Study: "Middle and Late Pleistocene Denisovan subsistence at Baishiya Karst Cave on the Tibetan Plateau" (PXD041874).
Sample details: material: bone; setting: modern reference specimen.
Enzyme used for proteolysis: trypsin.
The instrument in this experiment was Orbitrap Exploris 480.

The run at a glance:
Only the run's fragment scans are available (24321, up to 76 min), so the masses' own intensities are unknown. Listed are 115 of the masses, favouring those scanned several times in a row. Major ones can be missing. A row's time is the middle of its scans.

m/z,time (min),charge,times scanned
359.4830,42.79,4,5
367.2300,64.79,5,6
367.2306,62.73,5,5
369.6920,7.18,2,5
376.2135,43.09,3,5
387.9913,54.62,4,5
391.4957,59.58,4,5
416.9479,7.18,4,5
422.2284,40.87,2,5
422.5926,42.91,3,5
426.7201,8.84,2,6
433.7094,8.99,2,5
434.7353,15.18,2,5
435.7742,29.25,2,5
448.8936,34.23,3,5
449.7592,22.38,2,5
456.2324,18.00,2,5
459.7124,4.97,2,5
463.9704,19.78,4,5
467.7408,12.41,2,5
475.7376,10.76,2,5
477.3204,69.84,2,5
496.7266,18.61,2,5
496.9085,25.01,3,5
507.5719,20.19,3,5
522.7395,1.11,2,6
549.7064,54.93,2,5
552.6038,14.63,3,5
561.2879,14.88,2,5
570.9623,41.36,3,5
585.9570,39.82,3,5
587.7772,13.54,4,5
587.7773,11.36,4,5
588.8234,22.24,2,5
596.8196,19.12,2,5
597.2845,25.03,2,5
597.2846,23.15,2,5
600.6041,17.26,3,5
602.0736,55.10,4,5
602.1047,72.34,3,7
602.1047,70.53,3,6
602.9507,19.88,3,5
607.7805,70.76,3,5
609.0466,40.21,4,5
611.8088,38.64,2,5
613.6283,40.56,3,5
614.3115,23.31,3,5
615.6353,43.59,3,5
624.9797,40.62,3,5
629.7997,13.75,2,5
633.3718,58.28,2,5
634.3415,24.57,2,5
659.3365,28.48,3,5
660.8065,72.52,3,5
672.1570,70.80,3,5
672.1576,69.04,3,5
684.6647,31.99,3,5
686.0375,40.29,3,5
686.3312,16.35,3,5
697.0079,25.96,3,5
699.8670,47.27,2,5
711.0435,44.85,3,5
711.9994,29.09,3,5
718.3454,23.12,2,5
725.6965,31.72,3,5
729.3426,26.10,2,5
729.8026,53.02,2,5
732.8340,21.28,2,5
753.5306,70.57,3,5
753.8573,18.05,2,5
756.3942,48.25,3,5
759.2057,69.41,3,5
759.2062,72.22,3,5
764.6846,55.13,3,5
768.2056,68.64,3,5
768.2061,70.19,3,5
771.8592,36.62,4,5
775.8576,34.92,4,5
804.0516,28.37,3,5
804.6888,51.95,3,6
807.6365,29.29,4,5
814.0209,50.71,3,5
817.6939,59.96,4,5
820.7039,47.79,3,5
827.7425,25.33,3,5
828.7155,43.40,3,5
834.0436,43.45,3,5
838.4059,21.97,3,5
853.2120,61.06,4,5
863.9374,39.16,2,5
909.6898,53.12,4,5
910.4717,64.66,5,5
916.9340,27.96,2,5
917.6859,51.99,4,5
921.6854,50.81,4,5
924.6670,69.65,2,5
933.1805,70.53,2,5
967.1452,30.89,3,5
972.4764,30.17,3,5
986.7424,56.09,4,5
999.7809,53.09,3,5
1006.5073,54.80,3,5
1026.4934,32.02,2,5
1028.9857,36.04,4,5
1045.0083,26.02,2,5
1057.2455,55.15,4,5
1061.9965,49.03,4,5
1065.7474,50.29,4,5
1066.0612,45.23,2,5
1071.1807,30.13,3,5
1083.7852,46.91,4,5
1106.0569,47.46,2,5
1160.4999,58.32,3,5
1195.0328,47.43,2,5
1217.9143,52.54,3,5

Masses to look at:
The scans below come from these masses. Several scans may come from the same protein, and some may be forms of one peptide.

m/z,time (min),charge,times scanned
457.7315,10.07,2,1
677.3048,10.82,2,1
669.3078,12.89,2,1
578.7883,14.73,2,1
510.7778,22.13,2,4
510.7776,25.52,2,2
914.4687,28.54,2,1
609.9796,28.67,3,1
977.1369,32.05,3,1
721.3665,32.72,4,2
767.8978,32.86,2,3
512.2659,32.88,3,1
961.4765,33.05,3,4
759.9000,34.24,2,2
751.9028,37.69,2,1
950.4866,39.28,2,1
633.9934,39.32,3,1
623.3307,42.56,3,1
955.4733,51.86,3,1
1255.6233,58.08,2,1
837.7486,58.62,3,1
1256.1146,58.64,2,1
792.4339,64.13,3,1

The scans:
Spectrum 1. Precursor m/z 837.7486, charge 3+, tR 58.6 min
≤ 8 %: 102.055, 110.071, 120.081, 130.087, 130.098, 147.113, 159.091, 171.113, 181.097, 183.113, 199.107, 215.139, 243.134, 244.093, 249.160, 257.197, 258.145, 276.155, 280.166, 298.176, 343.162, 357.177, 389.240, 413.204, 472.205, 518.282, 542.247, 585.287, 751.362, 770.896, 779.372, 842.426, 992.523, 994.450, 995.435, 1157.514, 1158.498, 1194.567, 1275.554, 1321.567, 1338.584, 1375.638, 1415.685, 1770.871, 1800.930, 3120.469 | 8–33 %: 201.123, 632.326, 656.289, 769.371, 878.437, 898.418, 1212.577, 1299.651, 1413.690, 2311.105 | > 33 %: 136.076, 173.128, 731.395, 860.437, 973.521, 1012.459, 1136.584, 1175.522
Peptide candidates:
1) SIPTVNEN[+0.9840]LENYYLEVNELEK (possible, 45%)
2) SIPTVN[+0.9840]ENLENYYLEVNELEK (unlikely, 30%)
3) SIPTVNENLENYYLEVNELEK picked at isotope +1 (unlikely, 10%)
Interpreted peaks for the first candidate: imm Y 136.076, y8+ 973.521, y7+ 860.437, y9+ 1136.584, a2+ 173.128, y6+ 731.395, y5+ 632.326, y10+ 1299.651, y11+ 1413.690, y19+ 2311.105, b2+ 201.123, internal PTVNEN[+0.9840] 656.289, b11+ 1212.577, y2+ 276.155, imm E 102.055, y7-H2O+ 842.426, internal LE 243.134, y1+ 147.113, internal NE 244.093, b3-H2O+ 280.166, b12+ 1375.638, internal PT-H2O 181.097, y3+ 389.240, y4+ 518.282, y2-H2O+ 258.145, internal LE-CO 215.139, b11-H2O+ 1194.567, internal LEN 357.177, b3+ 298.176, internal VNE 343.162, internal NEN[+0.9840]L 472.205, b2-H2O+ 183.113, internal PT-CO 171.113, internal PT 199.107, y1-NH3+ 130.087

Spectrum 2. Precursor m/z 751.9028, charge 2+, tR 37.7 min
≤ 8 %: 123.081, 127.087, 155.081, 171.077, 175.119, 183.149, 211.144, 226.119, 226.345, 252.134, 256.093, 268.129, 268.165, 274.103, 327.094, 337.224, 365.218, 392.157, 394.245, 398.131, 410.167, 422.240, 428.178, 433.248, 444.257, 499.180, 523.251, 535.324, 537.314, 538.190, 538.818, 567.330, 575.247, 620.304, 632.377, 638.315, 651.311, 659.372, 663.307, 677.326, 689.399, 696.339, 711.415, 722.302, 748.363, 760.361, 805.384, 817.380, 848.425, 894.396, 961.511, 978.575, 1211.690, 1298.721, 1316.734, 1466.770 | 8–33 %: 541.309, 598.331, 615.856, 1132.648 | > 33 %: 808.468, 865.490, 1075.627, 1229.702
Peptide candidates:
1) EGSPGPLGPIGPP[+15.9949]GVR (likely, 70%)
Interpreted peaks: y13+ 1229.702, y9+ 865.490, y11+ 1075.627, y8+ 808.468, y12+ 1132.648, y6+ 598.331, y5+ 541.309, y14+ 1316.734, internal PGPLG 422.240, y10+ 978.575, internal PG 155.081, b5-H2O+ 410.167, internal PGPL 365.218, internal PL-CO 183.149, y1+ 175.119, b7-H2O+ 620.304, internal PG-CO 127.087, y9++ 433.248, y4+ 444.257, y14-H2O+ 1298.721, b8-H2O+ 677.326, b3-H2O+ 256.093, b3+ 274.103, internal PGP 252.134, b5+ 428.178, internal PL 211.144, internal P[+15.9949]G 171.077, internal PLGPIG 535.324, internal GPP[+15.9949] 268.129, internal GPL 268.165, b7+ 638.315, y7+ 711.415

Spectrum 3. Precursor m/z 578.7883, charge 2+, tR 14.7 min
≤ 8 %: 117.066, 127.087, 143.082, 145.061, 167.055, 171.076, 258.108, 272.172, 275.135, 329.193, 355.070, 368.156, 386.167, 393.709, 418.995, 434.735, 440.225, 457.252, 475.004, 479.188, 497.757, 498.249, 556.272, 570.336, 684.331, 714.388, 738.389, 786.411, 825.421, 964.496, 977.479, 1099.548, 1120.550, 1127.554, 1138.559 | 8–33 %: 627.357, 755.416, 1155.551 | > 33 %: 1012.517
Peptide candidates:
1) GSP[+15.9949]GSQGLQGPR (probable, 90%)
Interpreted peaks: y10+ 1012.517, y6+ 627.357, y7+ 755.416, y10-H2O++ 497.757, y3+ 329.193, internal P[+15.9949]G 171.076, y4+ 457.252, y5+ 570.336, y10-NH3++ 498.249, b3+ 258.108, internal P[+15.9949]GSQ 386.167, internal P[+15.9949]G-CO 143.082, b2+ 145.061, y11+ 1099.548, a2+ 117.066, y7-NH3+ 738.389, y2+ 272.172, y8-NH3+ 825.421, internal P[+15.9949]GSQGL 556.272, y4-NH3+ 440.225

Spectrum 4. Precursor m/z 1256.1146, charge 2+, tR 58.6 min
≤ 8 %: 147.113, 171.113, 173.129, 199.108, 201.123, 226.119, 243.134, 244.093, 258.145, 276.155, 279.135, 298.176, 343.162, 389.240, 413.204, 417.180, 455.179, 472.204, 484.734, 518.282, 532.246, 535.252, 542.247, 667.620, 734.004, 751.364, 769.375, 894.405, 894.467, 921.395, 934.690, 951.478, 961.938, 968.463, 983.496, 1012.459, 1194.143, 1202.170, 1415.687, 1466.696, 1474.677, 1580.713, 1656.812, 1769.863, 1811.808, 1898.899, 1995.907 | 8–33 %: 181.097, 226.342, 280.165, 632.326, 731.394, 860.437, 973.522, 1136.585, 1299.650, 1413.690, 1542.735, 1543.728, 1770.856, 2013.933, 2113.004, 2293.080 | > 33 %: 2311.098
Peptide candidates:
1) SIPTVN[+0.9840]ENLENYYLEVNELEK (confident, 98%)
Interpreted peaks: y19+ 2311.098, y16+ 2013.933, y19-H2O+ 2293.080, y7+ 860.437, y5+ 632.326, b3-H2O+ 280.165, y11+ 1413.690, y8+ 973.522, y9+ 1136.585, y10+ 1299.650, y17+ 2113.004, y6+ 731.394, internal PT-H2O 181.097, y12+ 1542.735, internal PT 199.108, a2+ 173.129, y14+ 1769.863, internal PTVN[+0.9840] 413.204, b3+ 298.176, y3+ 389.240, internal PTVN[+0.9840]E 542.247, y2+ 276.155, y1+ 147.113, y15+ 1898.899, y16-H2O+ 1995.907, internal PT-CO 171.113, b2+ 201.123, b9-H2O+ 951.478, internal N[+0.9840]ENL 472.204, y4+ 518.282, internal EVN 343.162, internal LE 243.134, y2-H2O+ 258.145, internal EN 244.093

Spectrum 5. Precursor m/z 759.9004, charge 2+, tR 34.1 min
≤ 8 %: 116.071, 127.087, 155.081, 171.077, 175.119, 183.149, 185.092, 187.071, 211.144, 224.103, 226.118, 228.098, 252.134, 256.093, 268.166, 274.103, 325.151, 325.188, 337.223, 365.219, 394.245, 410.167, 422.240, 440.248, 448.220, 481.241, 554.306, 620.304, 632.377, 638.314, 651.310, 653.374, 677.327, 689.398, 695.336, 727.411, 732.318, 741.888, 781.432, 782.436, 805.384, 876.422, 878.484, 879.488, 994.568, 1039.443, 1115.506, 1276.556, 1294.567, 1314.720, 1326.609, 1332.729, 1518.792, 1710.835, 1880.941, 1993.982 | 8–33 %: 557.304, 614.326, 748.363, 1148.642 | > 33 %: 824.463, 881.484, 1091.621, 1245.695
Peptide candidates:
1) EGSPGPLGPIGP[+15.9949]P[+15.9949]GVR (likely, 70%)
Interpreted peaks: y13+ 1245.695, y9+ 881.484, y11+ 1091.621, y8+ 824.463, y12+ 1148.642, y6+ 614.326, y5+ 557.304, y14+ 1332.729, y10+ 994.568, internal PGPLG 422.240, internal PG 155.081, internal PGPL 365.219, b7-H2O+ 620.304, b5-H2O+ 410.167, internal PG-CO 127.087, internal PL-CO 183.149, y14-H2O+ 1314.720, b7+ 638.314, parent+ 1518.792, b8-H2O+ 677.327, internal GP[+15.9949] 171.077, b8+ 695.336, internal GPL 268.166, b3-H2O+ 256.093, internal PGP 252.134, b2+ 187.071, y1+ 175.119, b3+ 274.103, y7+ 727.411, internal PL 211.144, internal SP 185.092, internal GPLG 325.188

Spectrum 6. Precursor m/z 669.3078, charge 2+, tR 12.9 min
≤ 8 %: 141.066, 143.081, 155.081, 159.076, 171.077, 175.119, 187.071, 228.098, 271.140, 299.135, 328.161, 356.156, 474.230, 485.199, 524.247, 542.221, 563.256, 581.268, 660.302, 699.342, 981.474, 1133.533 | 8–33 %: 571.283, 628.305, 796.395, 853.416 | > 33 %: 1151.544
Peptide candidates:
1) GEP[+15.9949]GGAGPAGPP[+15.9949]GER (likely, 75%)
Interpreted peaks: y13+ 1151.544, y9+ 853.416, y8+ 796.395, y6+ 628.305, y5+ 571.283, internal P[+15.9949]GGA 299.135, y13-H2O+ 1133.533, internal P[+15.9949]GGAG 356.156, internal P[+15.9949]GG 228.098, a2+ 159.076, y7+ 699.342, b2+ 187.071, y11+ 981.474, b6+ 485.199, internal P[+15.9949]G 171.077, y1+ 175.119, parent-H2O++ 660.302, b7+ 542.221, y4+ 474.230, internal GP 155.081, internal P[+15.9949]G-CO 143.081

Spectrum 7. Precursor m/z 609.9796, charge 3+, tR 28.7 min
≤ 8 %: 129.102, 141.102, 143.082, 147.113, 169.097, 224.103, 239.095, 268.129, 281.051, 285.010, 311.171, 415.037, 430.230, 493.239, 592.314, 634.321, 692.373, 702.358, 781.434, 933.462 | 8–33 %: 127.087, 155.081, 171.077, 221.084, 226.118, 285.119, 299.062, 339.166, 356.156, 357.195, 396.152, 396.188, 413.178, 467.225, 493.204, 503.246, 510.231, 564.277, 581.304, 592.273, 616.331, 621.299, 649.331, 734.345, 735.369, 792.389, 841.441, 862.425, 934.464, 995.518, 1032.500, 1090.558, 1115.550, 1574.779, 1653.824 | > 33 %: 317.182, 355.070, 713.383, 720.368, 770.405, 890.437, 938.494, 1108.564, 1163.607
Peptide candidates:
1) VGPP[+15.9949]GPAGAP[+15.9949]GPAGPIGEP[+15.9949]GK (unlikely, 35%)
2) VGPP[+15.9949]GPAGAP[+15.9949]GPAGPLGEP[+15.9949]GK (unlikely, 35%)
Interpreted peaks for the first candidate: y12+ 1108.564, y10+ 938.494, y8+ 770.405, b9+ 720.368, y7+ 713.383, b11+ 890.437, y3+ 317.182, internal P[+15.9949]G 171.077, y9+ 841.441, y13-H2O++ 581.304, y11+ 995.518, y5+ 503.246, y7++ 357.195, internal P[+15.9949]GPA 339.166, b8+ 649.331, y19-H2O+ 1653.824, internal P[+15.9949]GPAG 396.188, internal P[+15.9949]GPAGA 467.225, internal GP 155.081, internal GPA 226.118, y18+ 1574.779, internal GP-CO 127.087, y12-H2O+ 1090.558, y6+ 616.331, b14+ 1115.550, internal PA 169.097, internal GPP[+15.9949] 268.129, b7+ 592.314, a2+ 129.102, internal PA-CO 141.102, b9-H2O+ 702.358, internal PP[+15.9949]GPAG 493.239, y1+ 147.113, a9+ 692.373, internal P[+15.9949]G-CO 143.082

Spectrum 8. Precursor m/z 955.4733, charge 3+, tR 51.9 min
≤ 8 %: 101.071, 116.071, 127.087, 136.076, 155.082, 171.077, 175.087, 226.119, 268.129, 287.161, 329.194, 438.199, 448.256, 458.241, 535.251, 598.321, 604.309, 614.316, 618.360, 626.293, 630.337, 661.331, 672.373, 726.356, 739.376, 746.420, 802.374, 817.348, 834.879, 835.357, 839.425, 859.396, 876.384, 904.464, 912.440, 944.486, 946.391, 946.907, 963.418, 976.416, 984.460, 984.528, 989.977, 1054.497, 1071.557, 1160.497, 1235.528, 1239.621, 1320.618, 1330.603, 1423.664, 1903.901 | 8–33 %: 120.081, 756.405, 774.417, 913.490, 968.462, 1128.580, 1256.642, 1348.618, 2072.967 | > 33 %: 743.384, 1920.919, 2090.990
Peptide candidates:
1) GFTGLQGLP[+15.9949]GPP[+15.9949]GPNGEQGSAGIP[+15.9949]GPFGPR (unlikely, 35%)
Interpreted peaks: y7+ 743.384, y20+ 1920.919, y22+ 2090.990, y9+ 913.490, y12+ 1128.580, b8-H2O+ 756.405, imm F 120.081, y22-H2O+ 2072.967, b8+ 774.417, y13+ 1256.642, y10+ 984.528, y20-NH3+ 1903.901, a8+ 746.420, y11+ 1071.557, internal P[+15.9949]G 171.077, y3+ 329.194, internal P[+15.9949]GPP[+15.9949]G 438.199, internal P[+15.9949]GP 268.129, internal GP 155.082, y5++ 287.161, internal P[+15.9949]GPP[+15.9949]GP 535.251, imm Q 101.071, b6+ 604.309, y19++ 912.440, b10+ 944.486, y7-NH3+ 726.356, b7+ 661.331, y6+ 630.337, b5-H2O+ 458.241, internal GP-CO 127.087, y13-NH3+ 1239.621

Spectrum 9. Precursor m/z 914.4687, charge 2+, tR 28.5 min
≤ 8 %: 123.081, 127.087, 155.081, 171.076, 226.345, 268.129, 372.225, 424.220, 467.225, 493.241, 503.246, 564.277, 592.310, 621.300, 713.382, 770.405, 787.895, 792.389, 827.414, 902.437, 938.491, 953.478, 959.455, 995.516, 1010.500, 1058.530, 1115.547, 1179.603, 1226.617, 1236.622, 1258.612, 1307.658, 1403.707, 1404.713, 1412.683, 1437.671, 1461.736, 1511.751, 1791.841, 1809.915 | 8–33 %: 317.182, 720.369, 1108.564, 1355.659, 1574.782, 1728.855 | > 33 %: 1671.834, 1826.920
Peptide candidates:
1) VGPP[+15.9949]GPAGAP[+15.9949]GPAGPIGEP[+15.9949]GK (unlikely, 35%)
2) VGPP[+15.9949]GPAGAP[+15.9949]GPAGPLGEP[+15.9949]GK (unlikely, 35%)
Interpreted peaks for the first candidate: y19+ 1671.834, y12+ 1108.564, y18+ 1574.782, y20+ 1728.855, y3+ 317.182, b9+ 720.369, y14+ 1236.622, y16+ 1404.713, y17+ 1461.736, b18+ 1511.751, y8+ 770.405, y13+ 1179.603, y7+ 713.382, y18++ 787.895, y5+ 503.246, y10+ 938.491, internal GPP[+15.9949] 268.129, b7+ 592.310, internal P[+15.9949]GPAGA 467.225, b5+ 424.220, internal P[+15.9949]G 171.076, y11+ 995.516, internal GP-CO 127.087, internal GP 155.081, b14+ 1115.547, internal PP[+15.9949]GPAG 493.241, b13+ 1058.530, y19-H2O++ 827.414, y15+ 1307.658

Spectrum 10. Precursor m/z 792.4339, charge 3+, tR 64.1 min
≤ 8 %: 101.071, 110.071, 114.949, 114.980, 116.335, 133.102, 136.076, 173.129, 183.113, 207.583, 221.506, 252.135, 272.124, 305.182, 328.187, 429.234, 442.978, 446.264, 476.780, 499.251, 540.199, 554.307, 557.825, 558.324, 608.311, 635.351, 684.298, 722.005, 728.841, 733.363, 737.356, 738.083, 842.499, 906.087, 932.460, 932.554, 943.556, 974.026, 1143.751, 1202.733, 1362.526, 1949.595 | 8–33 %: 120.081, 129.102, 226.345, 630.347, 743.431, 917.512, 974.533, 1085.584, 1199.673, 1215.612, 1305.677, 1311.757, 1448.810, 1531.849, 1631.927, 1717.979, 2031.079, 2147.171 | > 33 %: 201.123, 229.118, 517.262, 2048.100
Peptide candidates:
1) DIVTNNGVIHLIDQVLIPDSAK picked at isotope +1 (likely, 70%)
2) DIVTNNGVIHLIDEVLIPDSAK (unlikely, 20%)
Interpreted peaks for the first candidate: a2+ 201.123, y5+ 517.262, b2+ 229.118, y13+ 1448.810, y7+ 743.431, y16+ 1717.979, y10+ 1085.584, y12+ 1311.757, y6+ 630.347, y1-H2O+ 129.102, imm H 110.071, y3+ 305.182, y5-H2O+ 499.251, y8+ 842.499, imm Q 101.071, b3+ 328.187, b4+ 429.234, y9-H2O++ 476.780

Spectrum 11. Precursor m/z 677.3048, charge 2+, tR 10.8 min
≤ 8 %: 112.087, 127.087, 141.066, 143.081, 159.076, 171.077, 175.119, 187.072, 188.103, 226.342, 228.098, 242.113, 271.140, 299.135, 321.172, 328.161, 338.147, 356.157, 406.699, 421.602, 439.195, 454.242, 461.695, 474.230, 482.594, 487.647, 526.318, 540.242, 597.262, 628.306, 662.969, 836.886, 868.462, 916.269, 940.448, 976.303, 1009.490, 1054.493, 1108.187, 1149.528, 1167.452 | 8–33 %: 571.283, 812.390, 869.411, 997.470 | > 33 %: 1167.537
Peptide candidates:
1) GEP[+15.9949]GGAGP[+15.9949]AGPP[+15.9949]GER (likely, 75%)
Interpreted peaks: y13+ 1167.537, y9+ 869.411, y8+ 812.390, y5+ 571.283, y11+ 997.470, y6+ 628.306, y13-H2O+ 1149.528, y12+ 1054.493, internal P[+15.9949]GGA 299.135, y10+ 940.448, internal P[+15.9949]GG 228.098, internal P[+15.9949]GGAG 356.157, internal P[+15.9949]G 171.077, y4+ 474.230, imm R-NH3 112.087, y1+ 175.119, a2+ 159.076, b2+ 187.072, internal P[+15.9949]G-CO 143.081, y8++ 406.699, internal AGP[+15.9949] 242.113

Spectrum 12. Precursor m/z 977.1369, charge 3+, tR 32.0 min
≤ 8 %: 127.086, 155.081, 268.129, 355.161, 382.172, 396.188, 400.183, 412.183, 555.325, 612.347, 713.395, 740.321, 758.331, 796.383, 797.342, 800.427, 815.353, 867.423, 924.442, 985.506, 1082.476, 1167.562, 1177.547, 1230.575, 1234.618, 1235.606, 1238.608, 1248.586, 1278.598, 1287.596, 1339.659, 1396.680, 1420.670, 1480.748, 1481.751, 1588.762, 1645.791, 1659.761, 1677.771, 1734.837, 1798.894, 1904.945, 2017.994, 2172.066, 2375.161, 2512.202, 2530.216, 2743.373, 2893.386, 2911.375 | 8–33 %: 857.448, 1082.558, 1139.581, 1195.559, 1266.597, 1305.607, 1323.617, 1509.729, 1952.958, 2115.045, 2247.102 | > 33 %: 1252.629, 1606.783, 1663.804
Peptide candidates:
1) GPTGSP[+15.9949]GTSGPP[+15.9949]GLAGPP[+15.9949]GSP[+15.9949]GPQGSTGPP[+15.9949]GIR (likely, 65%)
Interpreted peaks: y13+ 1252.629, y17+ 1606.783, y18+ 1663.804, b16+ 1323.617, y16+ 1509.729, b15+ 1266.597, y11+ 1082.558, y23+ 2115.045, y9+ 857.448, b14+ 1195.559, b16-H2O+ 1305.607, y12+ 1139.581, y14+ 1339.659, y17-H2O+ 1588.762, b20+ 1677.771, b13+ 1082.476, b15-H2O+ 1248.586, y6+ 612.347, y5+ 555.325, y28+ 2530.216, y18-H2O+ 1645.791, y19+ 1734.837, internal SGPP[+15.9949] 355.161, b14-H2O+ 1177.547, y7+ 713.395, b20-H2O+ 1659.761, y28-H2O+ 2512.202, y24+ 2172.066, y15+ 1396.680, y8+ 800.427, y13-H2O+ 1234.618, y22+ 2017.994, b2+ 155.081, b5+ 400.183, b10+ 815.353, a2+ 127.086, b9+ 758.331, internal P[+15.9949]GPQ 396.188, y21+ 1904.945, b5-H2O+ 382.172, a14+ 1167.562, internal GPP[+15.9949] 268.129, b17+ 1420.670, b9-H2O+ 740.321, a15+ 1238.608, y10+ 985.506, y13-NH3+ 1235.606, b10-H2O+ 797.342

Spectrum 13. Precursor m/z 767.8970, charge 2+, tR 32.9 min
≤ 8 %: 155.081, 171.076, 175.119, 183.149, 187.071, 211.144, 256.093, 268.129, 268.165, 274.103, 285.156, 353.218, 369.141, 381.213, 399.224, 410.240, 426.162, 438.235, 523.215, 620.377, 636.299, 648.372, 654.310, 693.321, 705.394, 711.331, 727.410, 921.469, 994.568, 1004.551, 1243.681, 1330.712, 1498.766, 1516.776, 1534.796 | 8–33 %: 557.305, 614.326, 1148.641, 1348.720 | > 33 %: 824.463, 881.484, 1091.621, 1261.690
Peptide candidates:
1) EGSP[+15.9949]GPLGPIGP[+15.9949]P[+15.9949]GVR (likely, 75%)
Interpreted peaks: y13+ 1261.690, y9+ 881.484, y8+ 824.463, y11+ 1091.621, y6+ 614.326, y12+ 1148.641, y5+ 557.305, y14+ 1348.720, y10+ 994.568, internal P[+15.9949]GPLG 438.235, internal P[+15.9949]GPL 381.213, b7-H2O+ 636.299, b5-H2O+ 426.162, y14-H2O+ 1330.712, internal P[+15.9949]G 171.076, internal PL-CO 183.149, internal P[+15.9949]GP 268.129, y7+ 727.410, b8-H2O+ 693.321, b8+ 711.331, y1+ 175.119, b7+ 654.310, b3-H2O+ 256.093, b10+ 921.469, internal PL 211.144, b2+ 187.071, internal GPL 268.165, parent+ 1534.796, b3+ 274.103, b4-H2O+ 369.141, internal GP 155.081, b6-H2O+ 523.215

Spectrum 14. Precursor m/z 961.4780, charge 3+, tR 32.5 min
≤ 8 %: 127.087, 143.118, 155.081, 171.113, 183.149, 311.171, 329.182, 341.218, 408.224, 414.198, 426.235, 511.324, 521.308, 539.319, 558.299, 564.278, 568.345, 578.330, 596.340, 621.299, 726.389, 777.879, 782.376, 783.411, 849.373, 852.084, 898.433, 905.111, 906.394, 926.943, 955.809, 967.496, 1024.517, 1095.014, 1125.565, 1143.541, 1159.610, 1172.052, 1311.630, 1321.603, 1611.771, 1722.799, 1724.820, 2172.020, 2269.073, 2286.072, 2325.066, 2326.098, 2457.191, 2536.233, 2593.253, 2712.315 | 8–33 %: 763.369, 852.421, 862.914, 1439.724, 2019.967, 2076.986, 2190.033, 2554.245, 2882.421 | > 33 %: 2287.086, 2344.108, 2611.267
Peptide candidates:
1) GLTGPIGPPGPAGANGEKGEVGP[+15.9949]P[+15.9949]GPAGSAGAR (unlikely, 15%)
2) GLTGPIGPPGPAGANGEKGEVGPP[+15.9949]GP[+15.9949]AGSAGAR (unlikely, 15%)
Interpreted peaks for the first candidate: y26+ 2287.086, y27+ 2344.108, y30+ 2611.267, y25+ 2190.033, y29+ 2554.245, parent+ 2882.421, y16+ 1439.724, y28+ 2457.191, y27-H2O+ 2326.098, y15+ 1311.630, y13+ 1125.565, b7+ 596.340, b7-H2O+ 578.330, y31+ 2712.315, parent-NH3+++ 955.809, b6-H2O+ 521.308, b6+ 539.319, a6+ 511.324, a7+ 568.345, b5+ 426.235, b5-H2O+ 408.224, y19-NH3+ 1722.799, b4-H2O+ 311.171, y30-H2O+ 2593.253, a2+ 143.118, internal GP-CO 127.087, b4+ 329.182, internal GP 155.081, y29-H2O+ 2536.233, b2+ 171.113

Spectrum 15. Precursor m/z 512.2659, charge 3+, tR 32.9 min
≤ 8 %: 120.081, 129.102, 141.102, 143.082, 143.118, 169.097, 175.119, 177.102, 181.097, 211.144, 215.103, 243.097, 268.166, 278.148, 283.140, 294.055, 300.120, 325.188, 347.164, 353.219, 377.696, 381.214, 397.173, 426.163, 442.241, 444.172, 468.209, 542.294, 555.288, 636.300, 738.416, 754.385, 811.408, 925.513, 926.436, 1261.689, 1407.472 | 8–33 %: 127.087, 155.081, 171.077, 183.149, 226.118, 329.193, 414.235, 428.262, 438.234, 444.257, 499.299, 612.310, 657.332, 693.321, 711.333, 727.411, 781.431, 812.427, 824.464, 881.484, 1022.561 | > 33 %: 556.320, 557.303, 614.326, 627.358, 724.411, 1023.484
Peptide candidates:
1) EGSP[+15.9949]GPLGPIGP[+15.9949]P[+15.9949]GVR (likely, 70%)
Interpreted peaks: y6+ 614.326, y5+ 557.303, y8+ 824.464, y9+ 881.484, b8+ 711.333, y4+ 444.257, b8-H2O+ 693.321, y7+ 727.411, internal P[+15.9949]GPLG 438.234, b5+ 444.172, internal P[+15.9949]GPL 381.214, b5-H2O+ 426.163, y1+ 175.119, y13+ 1261.689, internal GPL 268.166, internal GPLG 325.188, b7-H2O+ 636.300

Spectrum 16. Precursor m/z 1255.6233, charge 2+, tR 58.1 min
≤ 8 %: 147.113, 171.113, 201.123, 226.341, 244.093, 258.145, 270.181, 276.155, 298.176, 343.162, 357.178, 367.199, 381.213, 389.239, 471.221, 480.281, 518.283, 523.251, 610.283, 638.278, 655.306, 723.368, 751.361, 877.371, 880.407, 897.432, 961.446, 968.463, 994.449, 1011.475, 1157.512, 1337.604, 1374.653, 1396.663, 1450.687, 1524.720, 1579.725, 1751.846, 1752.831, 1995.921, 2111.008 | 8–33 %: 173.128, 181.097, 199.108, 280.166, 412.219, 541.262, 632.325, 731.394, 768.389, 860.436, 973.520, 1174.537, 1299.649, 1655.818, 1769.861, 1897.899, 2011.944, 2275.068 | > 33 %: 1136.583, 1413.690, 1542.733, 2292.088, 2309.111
Compared with scan 4, this peptide measures about 0.98 Da lighter. Shared peaks include that scan's y6+, y7+, y8+, y9+, y10+, y11+, y12+ and y14+.
Peptide candidates:
1) SIPTVNENLENYYLEVNELEK (confident, 99%)
Interpreted peaks: y12+ 1542.733, y19-H2O+ 2292.088, y9+ 1136.583, y11+ 1413.690, y7+ 860.436, y14+ 1769.861, y8+ 973.520, y10+ 1299.649, y13+ 1655.818, y5+ 632.325, y6+ 731.394, b3-H2O+ 280.166, internal PT-H2O 181.097, internal PTVN 412.219, internal PTVNE 541.262, internal PT 199.108, a2+ 173.128, internal PTVNEN 655.306, y12-H2O+ 1524.720, y14-NH3+ 1752.831, b3+ 298.176, y2+ 276.155, y3+ 389.239, y16-NH3+ 1995.921, b2+ 201.123, y4+ 518.283, internal NE 244.093, b7-H2O+ 723.368, b5-H2O+ 480.281, internal PT-CO 171.113, b4-H2O+ 381.213, y1+ 147.113, internal VNE 343.162, internal NENL 471.221, y11-NH3+ 1396.663, internal ENL 357.178, y14-H2O+ 1751.846, y2-H2O+ 258.145, a3+ 270.181, b12+ 1374.653

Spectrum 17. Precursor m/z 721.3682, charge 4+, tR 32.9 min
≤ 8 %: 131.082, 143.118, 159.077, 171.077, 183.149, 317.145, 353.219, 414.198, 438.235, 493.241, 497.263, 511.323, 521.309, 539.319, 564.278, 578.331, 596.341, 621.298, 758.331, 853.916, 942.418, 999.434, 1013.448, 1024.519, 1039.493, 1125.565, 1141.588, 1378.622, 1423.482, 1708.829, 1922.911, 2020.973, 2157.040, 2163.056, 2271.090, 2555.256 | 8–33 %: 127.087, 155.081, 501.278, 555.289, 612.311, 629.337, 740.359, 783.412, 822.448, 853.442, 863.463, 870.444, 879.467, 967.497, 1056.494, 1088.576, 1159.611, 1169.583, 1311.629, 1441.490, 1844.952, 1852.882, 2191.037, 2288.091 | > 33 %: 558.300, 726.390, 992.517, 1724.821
Peptide candidates:
1) GLTGPIGPP[+15.9949]GPAGANGEKGEVGPP[+15.9949]GPAGSAGAR (unlikely, 30%)
Interpreted peaks: b14+ 1159.611, b10+ 863.463, y13++ 555.289, b13+ 1088.576, y19-NH3++ 853.916, b6+ 539.319, a2+ 143.118, b7+ 596.341, b7-H2O+ 578.331, a6+ 511.323, b6-H2O+ 521.309

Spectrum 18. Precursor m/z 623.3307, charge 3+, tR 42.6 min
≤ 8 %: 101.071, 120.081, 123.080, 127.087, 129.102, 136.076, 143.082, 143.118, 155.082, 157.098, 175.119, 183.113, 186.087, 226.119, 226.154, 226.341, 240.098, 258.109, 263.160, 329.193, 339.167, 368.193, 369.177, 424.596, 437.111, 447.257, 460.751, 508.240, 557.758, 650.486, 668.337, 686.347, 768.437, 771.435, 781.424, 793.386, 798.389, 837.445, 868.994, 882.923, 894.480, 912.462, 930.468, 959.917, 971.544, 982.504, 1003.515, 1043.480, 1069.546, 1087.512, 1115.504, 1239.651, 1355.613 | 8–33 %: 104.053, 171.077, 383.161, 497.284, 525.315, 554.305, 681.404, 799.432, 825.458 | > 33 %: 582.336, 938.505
Peptide candidates:
1) SGLGSQVGLMP[+15.9949]GSVGPVGPR (probable, 90%)
Interpreted peaks: y10+ 938.505, y6+ 582.336, y5+ 525.315, y9+ 825.458, b9+ 799.432, y7+ 681.404, imm M 104.053, internal P[+15.9949]G 171.077, b9-H2O+ 781.424, internal P[+15.9949]GS 258.109, b10+ 930.468, y8+ 768.437, y3+ 329.193, internal P[+15.9949]G-CO 143.082, internal GP 155.082, internal GP-CO 127.087, b8+ 686.347, internal VG 157.098, a9+ 771.435, y11+ 1069.546, internal P[+15.9949]GS-H2O 240.098, y13+ 1239.651, b8-H2O+ 668.337, internal VG-CO 129.102, y1+ 175.119, y5++ 263.160, imm Q 101.071, y10-H2O++ 460.751, b10-H2O+ 912.462

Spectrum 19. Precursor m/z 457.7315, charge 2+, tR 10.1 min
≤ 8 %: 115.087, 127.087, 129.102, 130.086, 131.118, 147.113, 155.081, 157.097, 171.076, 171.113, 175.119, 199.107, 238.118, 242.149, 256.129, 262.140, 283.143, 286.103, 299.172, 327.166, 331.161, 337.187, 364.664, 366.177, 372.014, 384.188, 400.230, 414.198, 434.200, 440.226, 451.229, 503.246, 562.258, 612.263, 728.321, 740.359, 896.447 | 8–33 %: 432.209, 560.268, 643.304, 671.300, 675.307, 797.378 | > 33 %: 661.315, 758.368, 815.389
Peptide candidates:
1) VGPTGAP[+15.9949]GDK (likely, 75%)
Interpreted peaks: y8+ 758.368, y9+ 815.389, y7+ 661.315, y6+ 560.268, y4+ 432.209, y9-H2O+ 797.378, y7-H2O+ 643.304, y8-H2O+ 740.359, internal GP-CO 127.087, internal GP 155.081, a2+ 129.102, internal PT-CO 171.113, b2+ 157.097, internal PT 199.107, y5+ 503.246, y1+ 147.113, internal P[+15.9949]GD 286.103, internal GPT 256.129, internal PTGA 327.166, internal P[+15.9949]G 171.076, y4-H2O+ 414.198, internal GPT-H2O 238.118, b4-H2O+ 337.187, y7++ 331.161, y1-NH3+ 130.086, y2+ 262.140

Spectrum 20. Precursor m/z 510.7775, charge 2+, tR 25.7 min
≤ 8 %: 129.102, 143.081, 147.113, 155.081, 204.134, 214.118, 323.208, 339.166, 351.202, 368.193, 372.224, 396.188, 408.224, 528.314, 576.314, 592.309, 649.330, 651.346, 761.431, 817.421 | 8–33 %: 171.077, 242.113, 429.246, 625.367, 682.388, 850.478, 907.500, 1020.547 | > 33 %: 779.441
Peptide candidates:
1) PGSPGPAGPVGK (confident, 99%)
Interpreted peaks: y9+ 779.441, b3+ 242.113, parent+ 1020.547, y8+ 682.388, y7+ 625.367, a3+ 214.118, y2+ 204.134, b2+ 155.081, b4+ 339.166, b5+ 396.188, y6+ 528.314, y1-H2O+ 129.102, b10+ 817.421, a5+ 368.193, y1+ 147.113

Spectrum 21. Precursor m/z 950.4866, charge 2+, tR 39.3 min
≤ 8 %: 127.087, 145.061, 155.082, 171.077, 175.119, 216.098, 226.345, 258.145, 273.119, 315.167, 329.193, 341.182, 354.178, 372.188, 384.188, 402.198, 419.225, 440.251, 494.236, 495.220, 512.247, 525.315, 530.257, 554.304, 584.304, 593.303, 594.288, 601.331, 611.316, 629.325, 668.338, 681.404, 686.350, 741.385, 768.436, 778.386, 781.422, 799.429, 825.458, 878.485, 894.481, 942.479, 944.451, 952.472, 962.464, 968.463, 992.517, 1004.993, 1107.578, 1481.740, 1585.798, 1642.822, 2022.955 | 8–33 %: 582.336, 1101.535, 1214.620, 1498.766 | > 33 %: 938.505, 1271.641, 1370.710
Peptide candidates: unidentified

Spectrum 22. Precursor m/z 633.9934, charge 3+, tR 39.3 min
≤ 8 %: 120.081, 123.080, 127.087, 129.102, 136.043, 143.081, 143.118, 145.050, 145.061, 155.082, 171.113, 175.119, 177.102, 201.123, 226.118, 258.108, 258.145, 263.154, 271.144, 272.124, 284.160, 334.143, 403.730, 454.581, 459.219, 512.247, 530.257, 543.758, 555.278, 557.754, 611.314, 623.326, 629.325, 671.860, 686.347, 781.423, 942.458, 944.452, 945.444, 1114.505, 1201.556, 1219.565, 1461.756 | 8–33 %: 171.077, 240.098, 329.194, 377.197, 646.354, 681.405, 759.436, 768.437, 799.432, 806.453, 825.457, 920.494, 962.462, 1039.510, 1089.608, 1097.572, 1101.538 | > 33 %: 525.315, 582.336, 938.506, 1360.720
Peptide candidates: no confident match

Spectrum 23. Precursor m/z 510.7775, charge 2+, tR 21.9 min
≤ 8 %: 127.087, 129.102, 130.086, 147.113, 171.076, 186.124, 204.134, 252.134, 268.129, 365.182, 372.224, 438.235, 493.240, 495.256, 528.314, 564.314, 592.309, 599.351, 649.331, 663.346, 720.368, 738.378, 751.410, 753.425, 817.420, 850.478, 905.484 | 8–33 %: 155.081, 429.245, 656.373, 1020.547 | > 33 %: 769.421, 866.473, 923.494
Peptide candidates:
1) PGPSGPAGPVGK (likely, 70%)
Interpreted peaks: y10+ 866.473, y9+ 769.421, y11+ 923.494, parent+ 1020.547, b2+ 155.081, a2+ 127.087, y6+ 528.314, y2+ 204.134, y1-H2O+ 129.102, y1+ 147.113, b6+ 493.240, b3+ 252.134, y9-H2O+ 751.410, b10+ 817.420, y11-H2O+ 905.484, y2-H2O+ 186.124, y1-NH3+ 130.086

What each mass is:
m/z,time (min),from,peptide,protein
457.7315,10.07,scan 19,VGPTGAP[+15.9949]GDK (uncertain),"COL5A2, if the peptide is right"
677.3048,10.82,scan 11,GEP[+15.9949]GGAGP[+15.9949]AGPP[+15.9949]GER (uncertain),"COL2A1, if the peptide is right"
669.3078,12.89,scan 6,GEP[+15.9949]GGAGPAGPP[+15.9949]GER (uncertain),"COL2A1, if the peptide is right"
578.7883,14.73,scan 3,GSP[+15.9949]GSQGLQGPR,COL2A1
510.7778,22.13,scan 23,PGPSGPAGPVGK (uncertain),-
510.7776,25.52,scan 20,PGSPGPAGPVGK,COL2A1
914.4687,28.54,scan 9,VGPP[+15.9949]GPAGAP[+15.9949]GPAGPIGEP[+15.9949]GK (only a guess),"COL5A2, if the peptide is right"
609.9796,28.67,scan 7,VGPP[+15.9949]GPAGAP[+15.9949]GPAGPIGEP[+15.9949]GK (only a guess),"COL5A2, if the peptide is right"
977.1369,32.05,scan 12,GPTGSP[+15.9949]GTSGPP[+15.9949]GLAGPP[+15.9949]GSP[+15.9949]GPQGSTGPP[+15.9949]GIR (uncertain),"COL5A2, if the peptide is right"
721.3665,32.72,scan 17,GLTGPIGPP[+15.9949]GPAGANGEKGEVGPP[+15.9949]GPAGSAGAR (only a guess),"COL2A1, if the peptide is right"
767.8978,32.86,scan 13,EGSP[+15.9949]GPLGPIGP[+15.9949]P[+15.9949]GVR (uncertain),"COL5A2, if the peptide is right"
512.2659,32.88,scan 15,EGSP[+15.9949]GPLGPIGP[+15.9949]P[+15.9949]GVR (uncertain),"COL5A2, if the peptide is right"
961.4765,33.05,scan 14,GLTGPIGPPGPAGANGEKGEVGP[+15.9949]P[+15.9949]GPAGSAGAR (only a guess),"COL2A1, if the peptide is right"
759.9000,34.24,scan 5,EGSPGPLGPIGP[+15.9949]P[+15.9949]GVR (uncertain),"COL5A2, if the peptide is right"
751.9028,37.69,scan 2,EGSPGPLGPIGPP[+15.9949]GVR (uncertain),"COL5A2, if the peptide is right"
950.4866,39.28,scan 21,unassigned,-
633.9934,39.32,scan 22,unassigned,-
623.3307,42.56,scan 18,SGLGSQVGLMP[+15.9949]GSVGPVGPR,COL5A2
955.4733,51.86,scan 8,GFTGLQGLP[+15.9949]GPP[+15.9949]GPNGEQGSAGIP[+15.9949]GPFGPR (only a guess),"COL5A2, if the peptide is right"
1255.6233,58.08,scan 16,SIPTVNENLENYYLEVNELEK,LUM
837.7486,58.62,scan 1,SIPTVNEN[+0.9840]LENYYLEVNELEK (modification uncertain),LUM
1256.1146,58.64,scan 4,SIPTVN[+0.9840]ENLENYYLEVNELEK,LUM
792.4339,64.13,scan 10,DIVTNNGVIHLIDQVLIPDSAK picked at isotope +1 (uncertain),-

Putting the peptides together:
- Scans 3 and 20: 2 peptides of Collagen type II alpha 1 chain (COL2A1, A0A8C6D8P1, Moschus moschiferus). These scans cover residues 708-719 and 1073-1084 of its 1487 residues. Scans 6, 11, 14 and 17 may belong here too.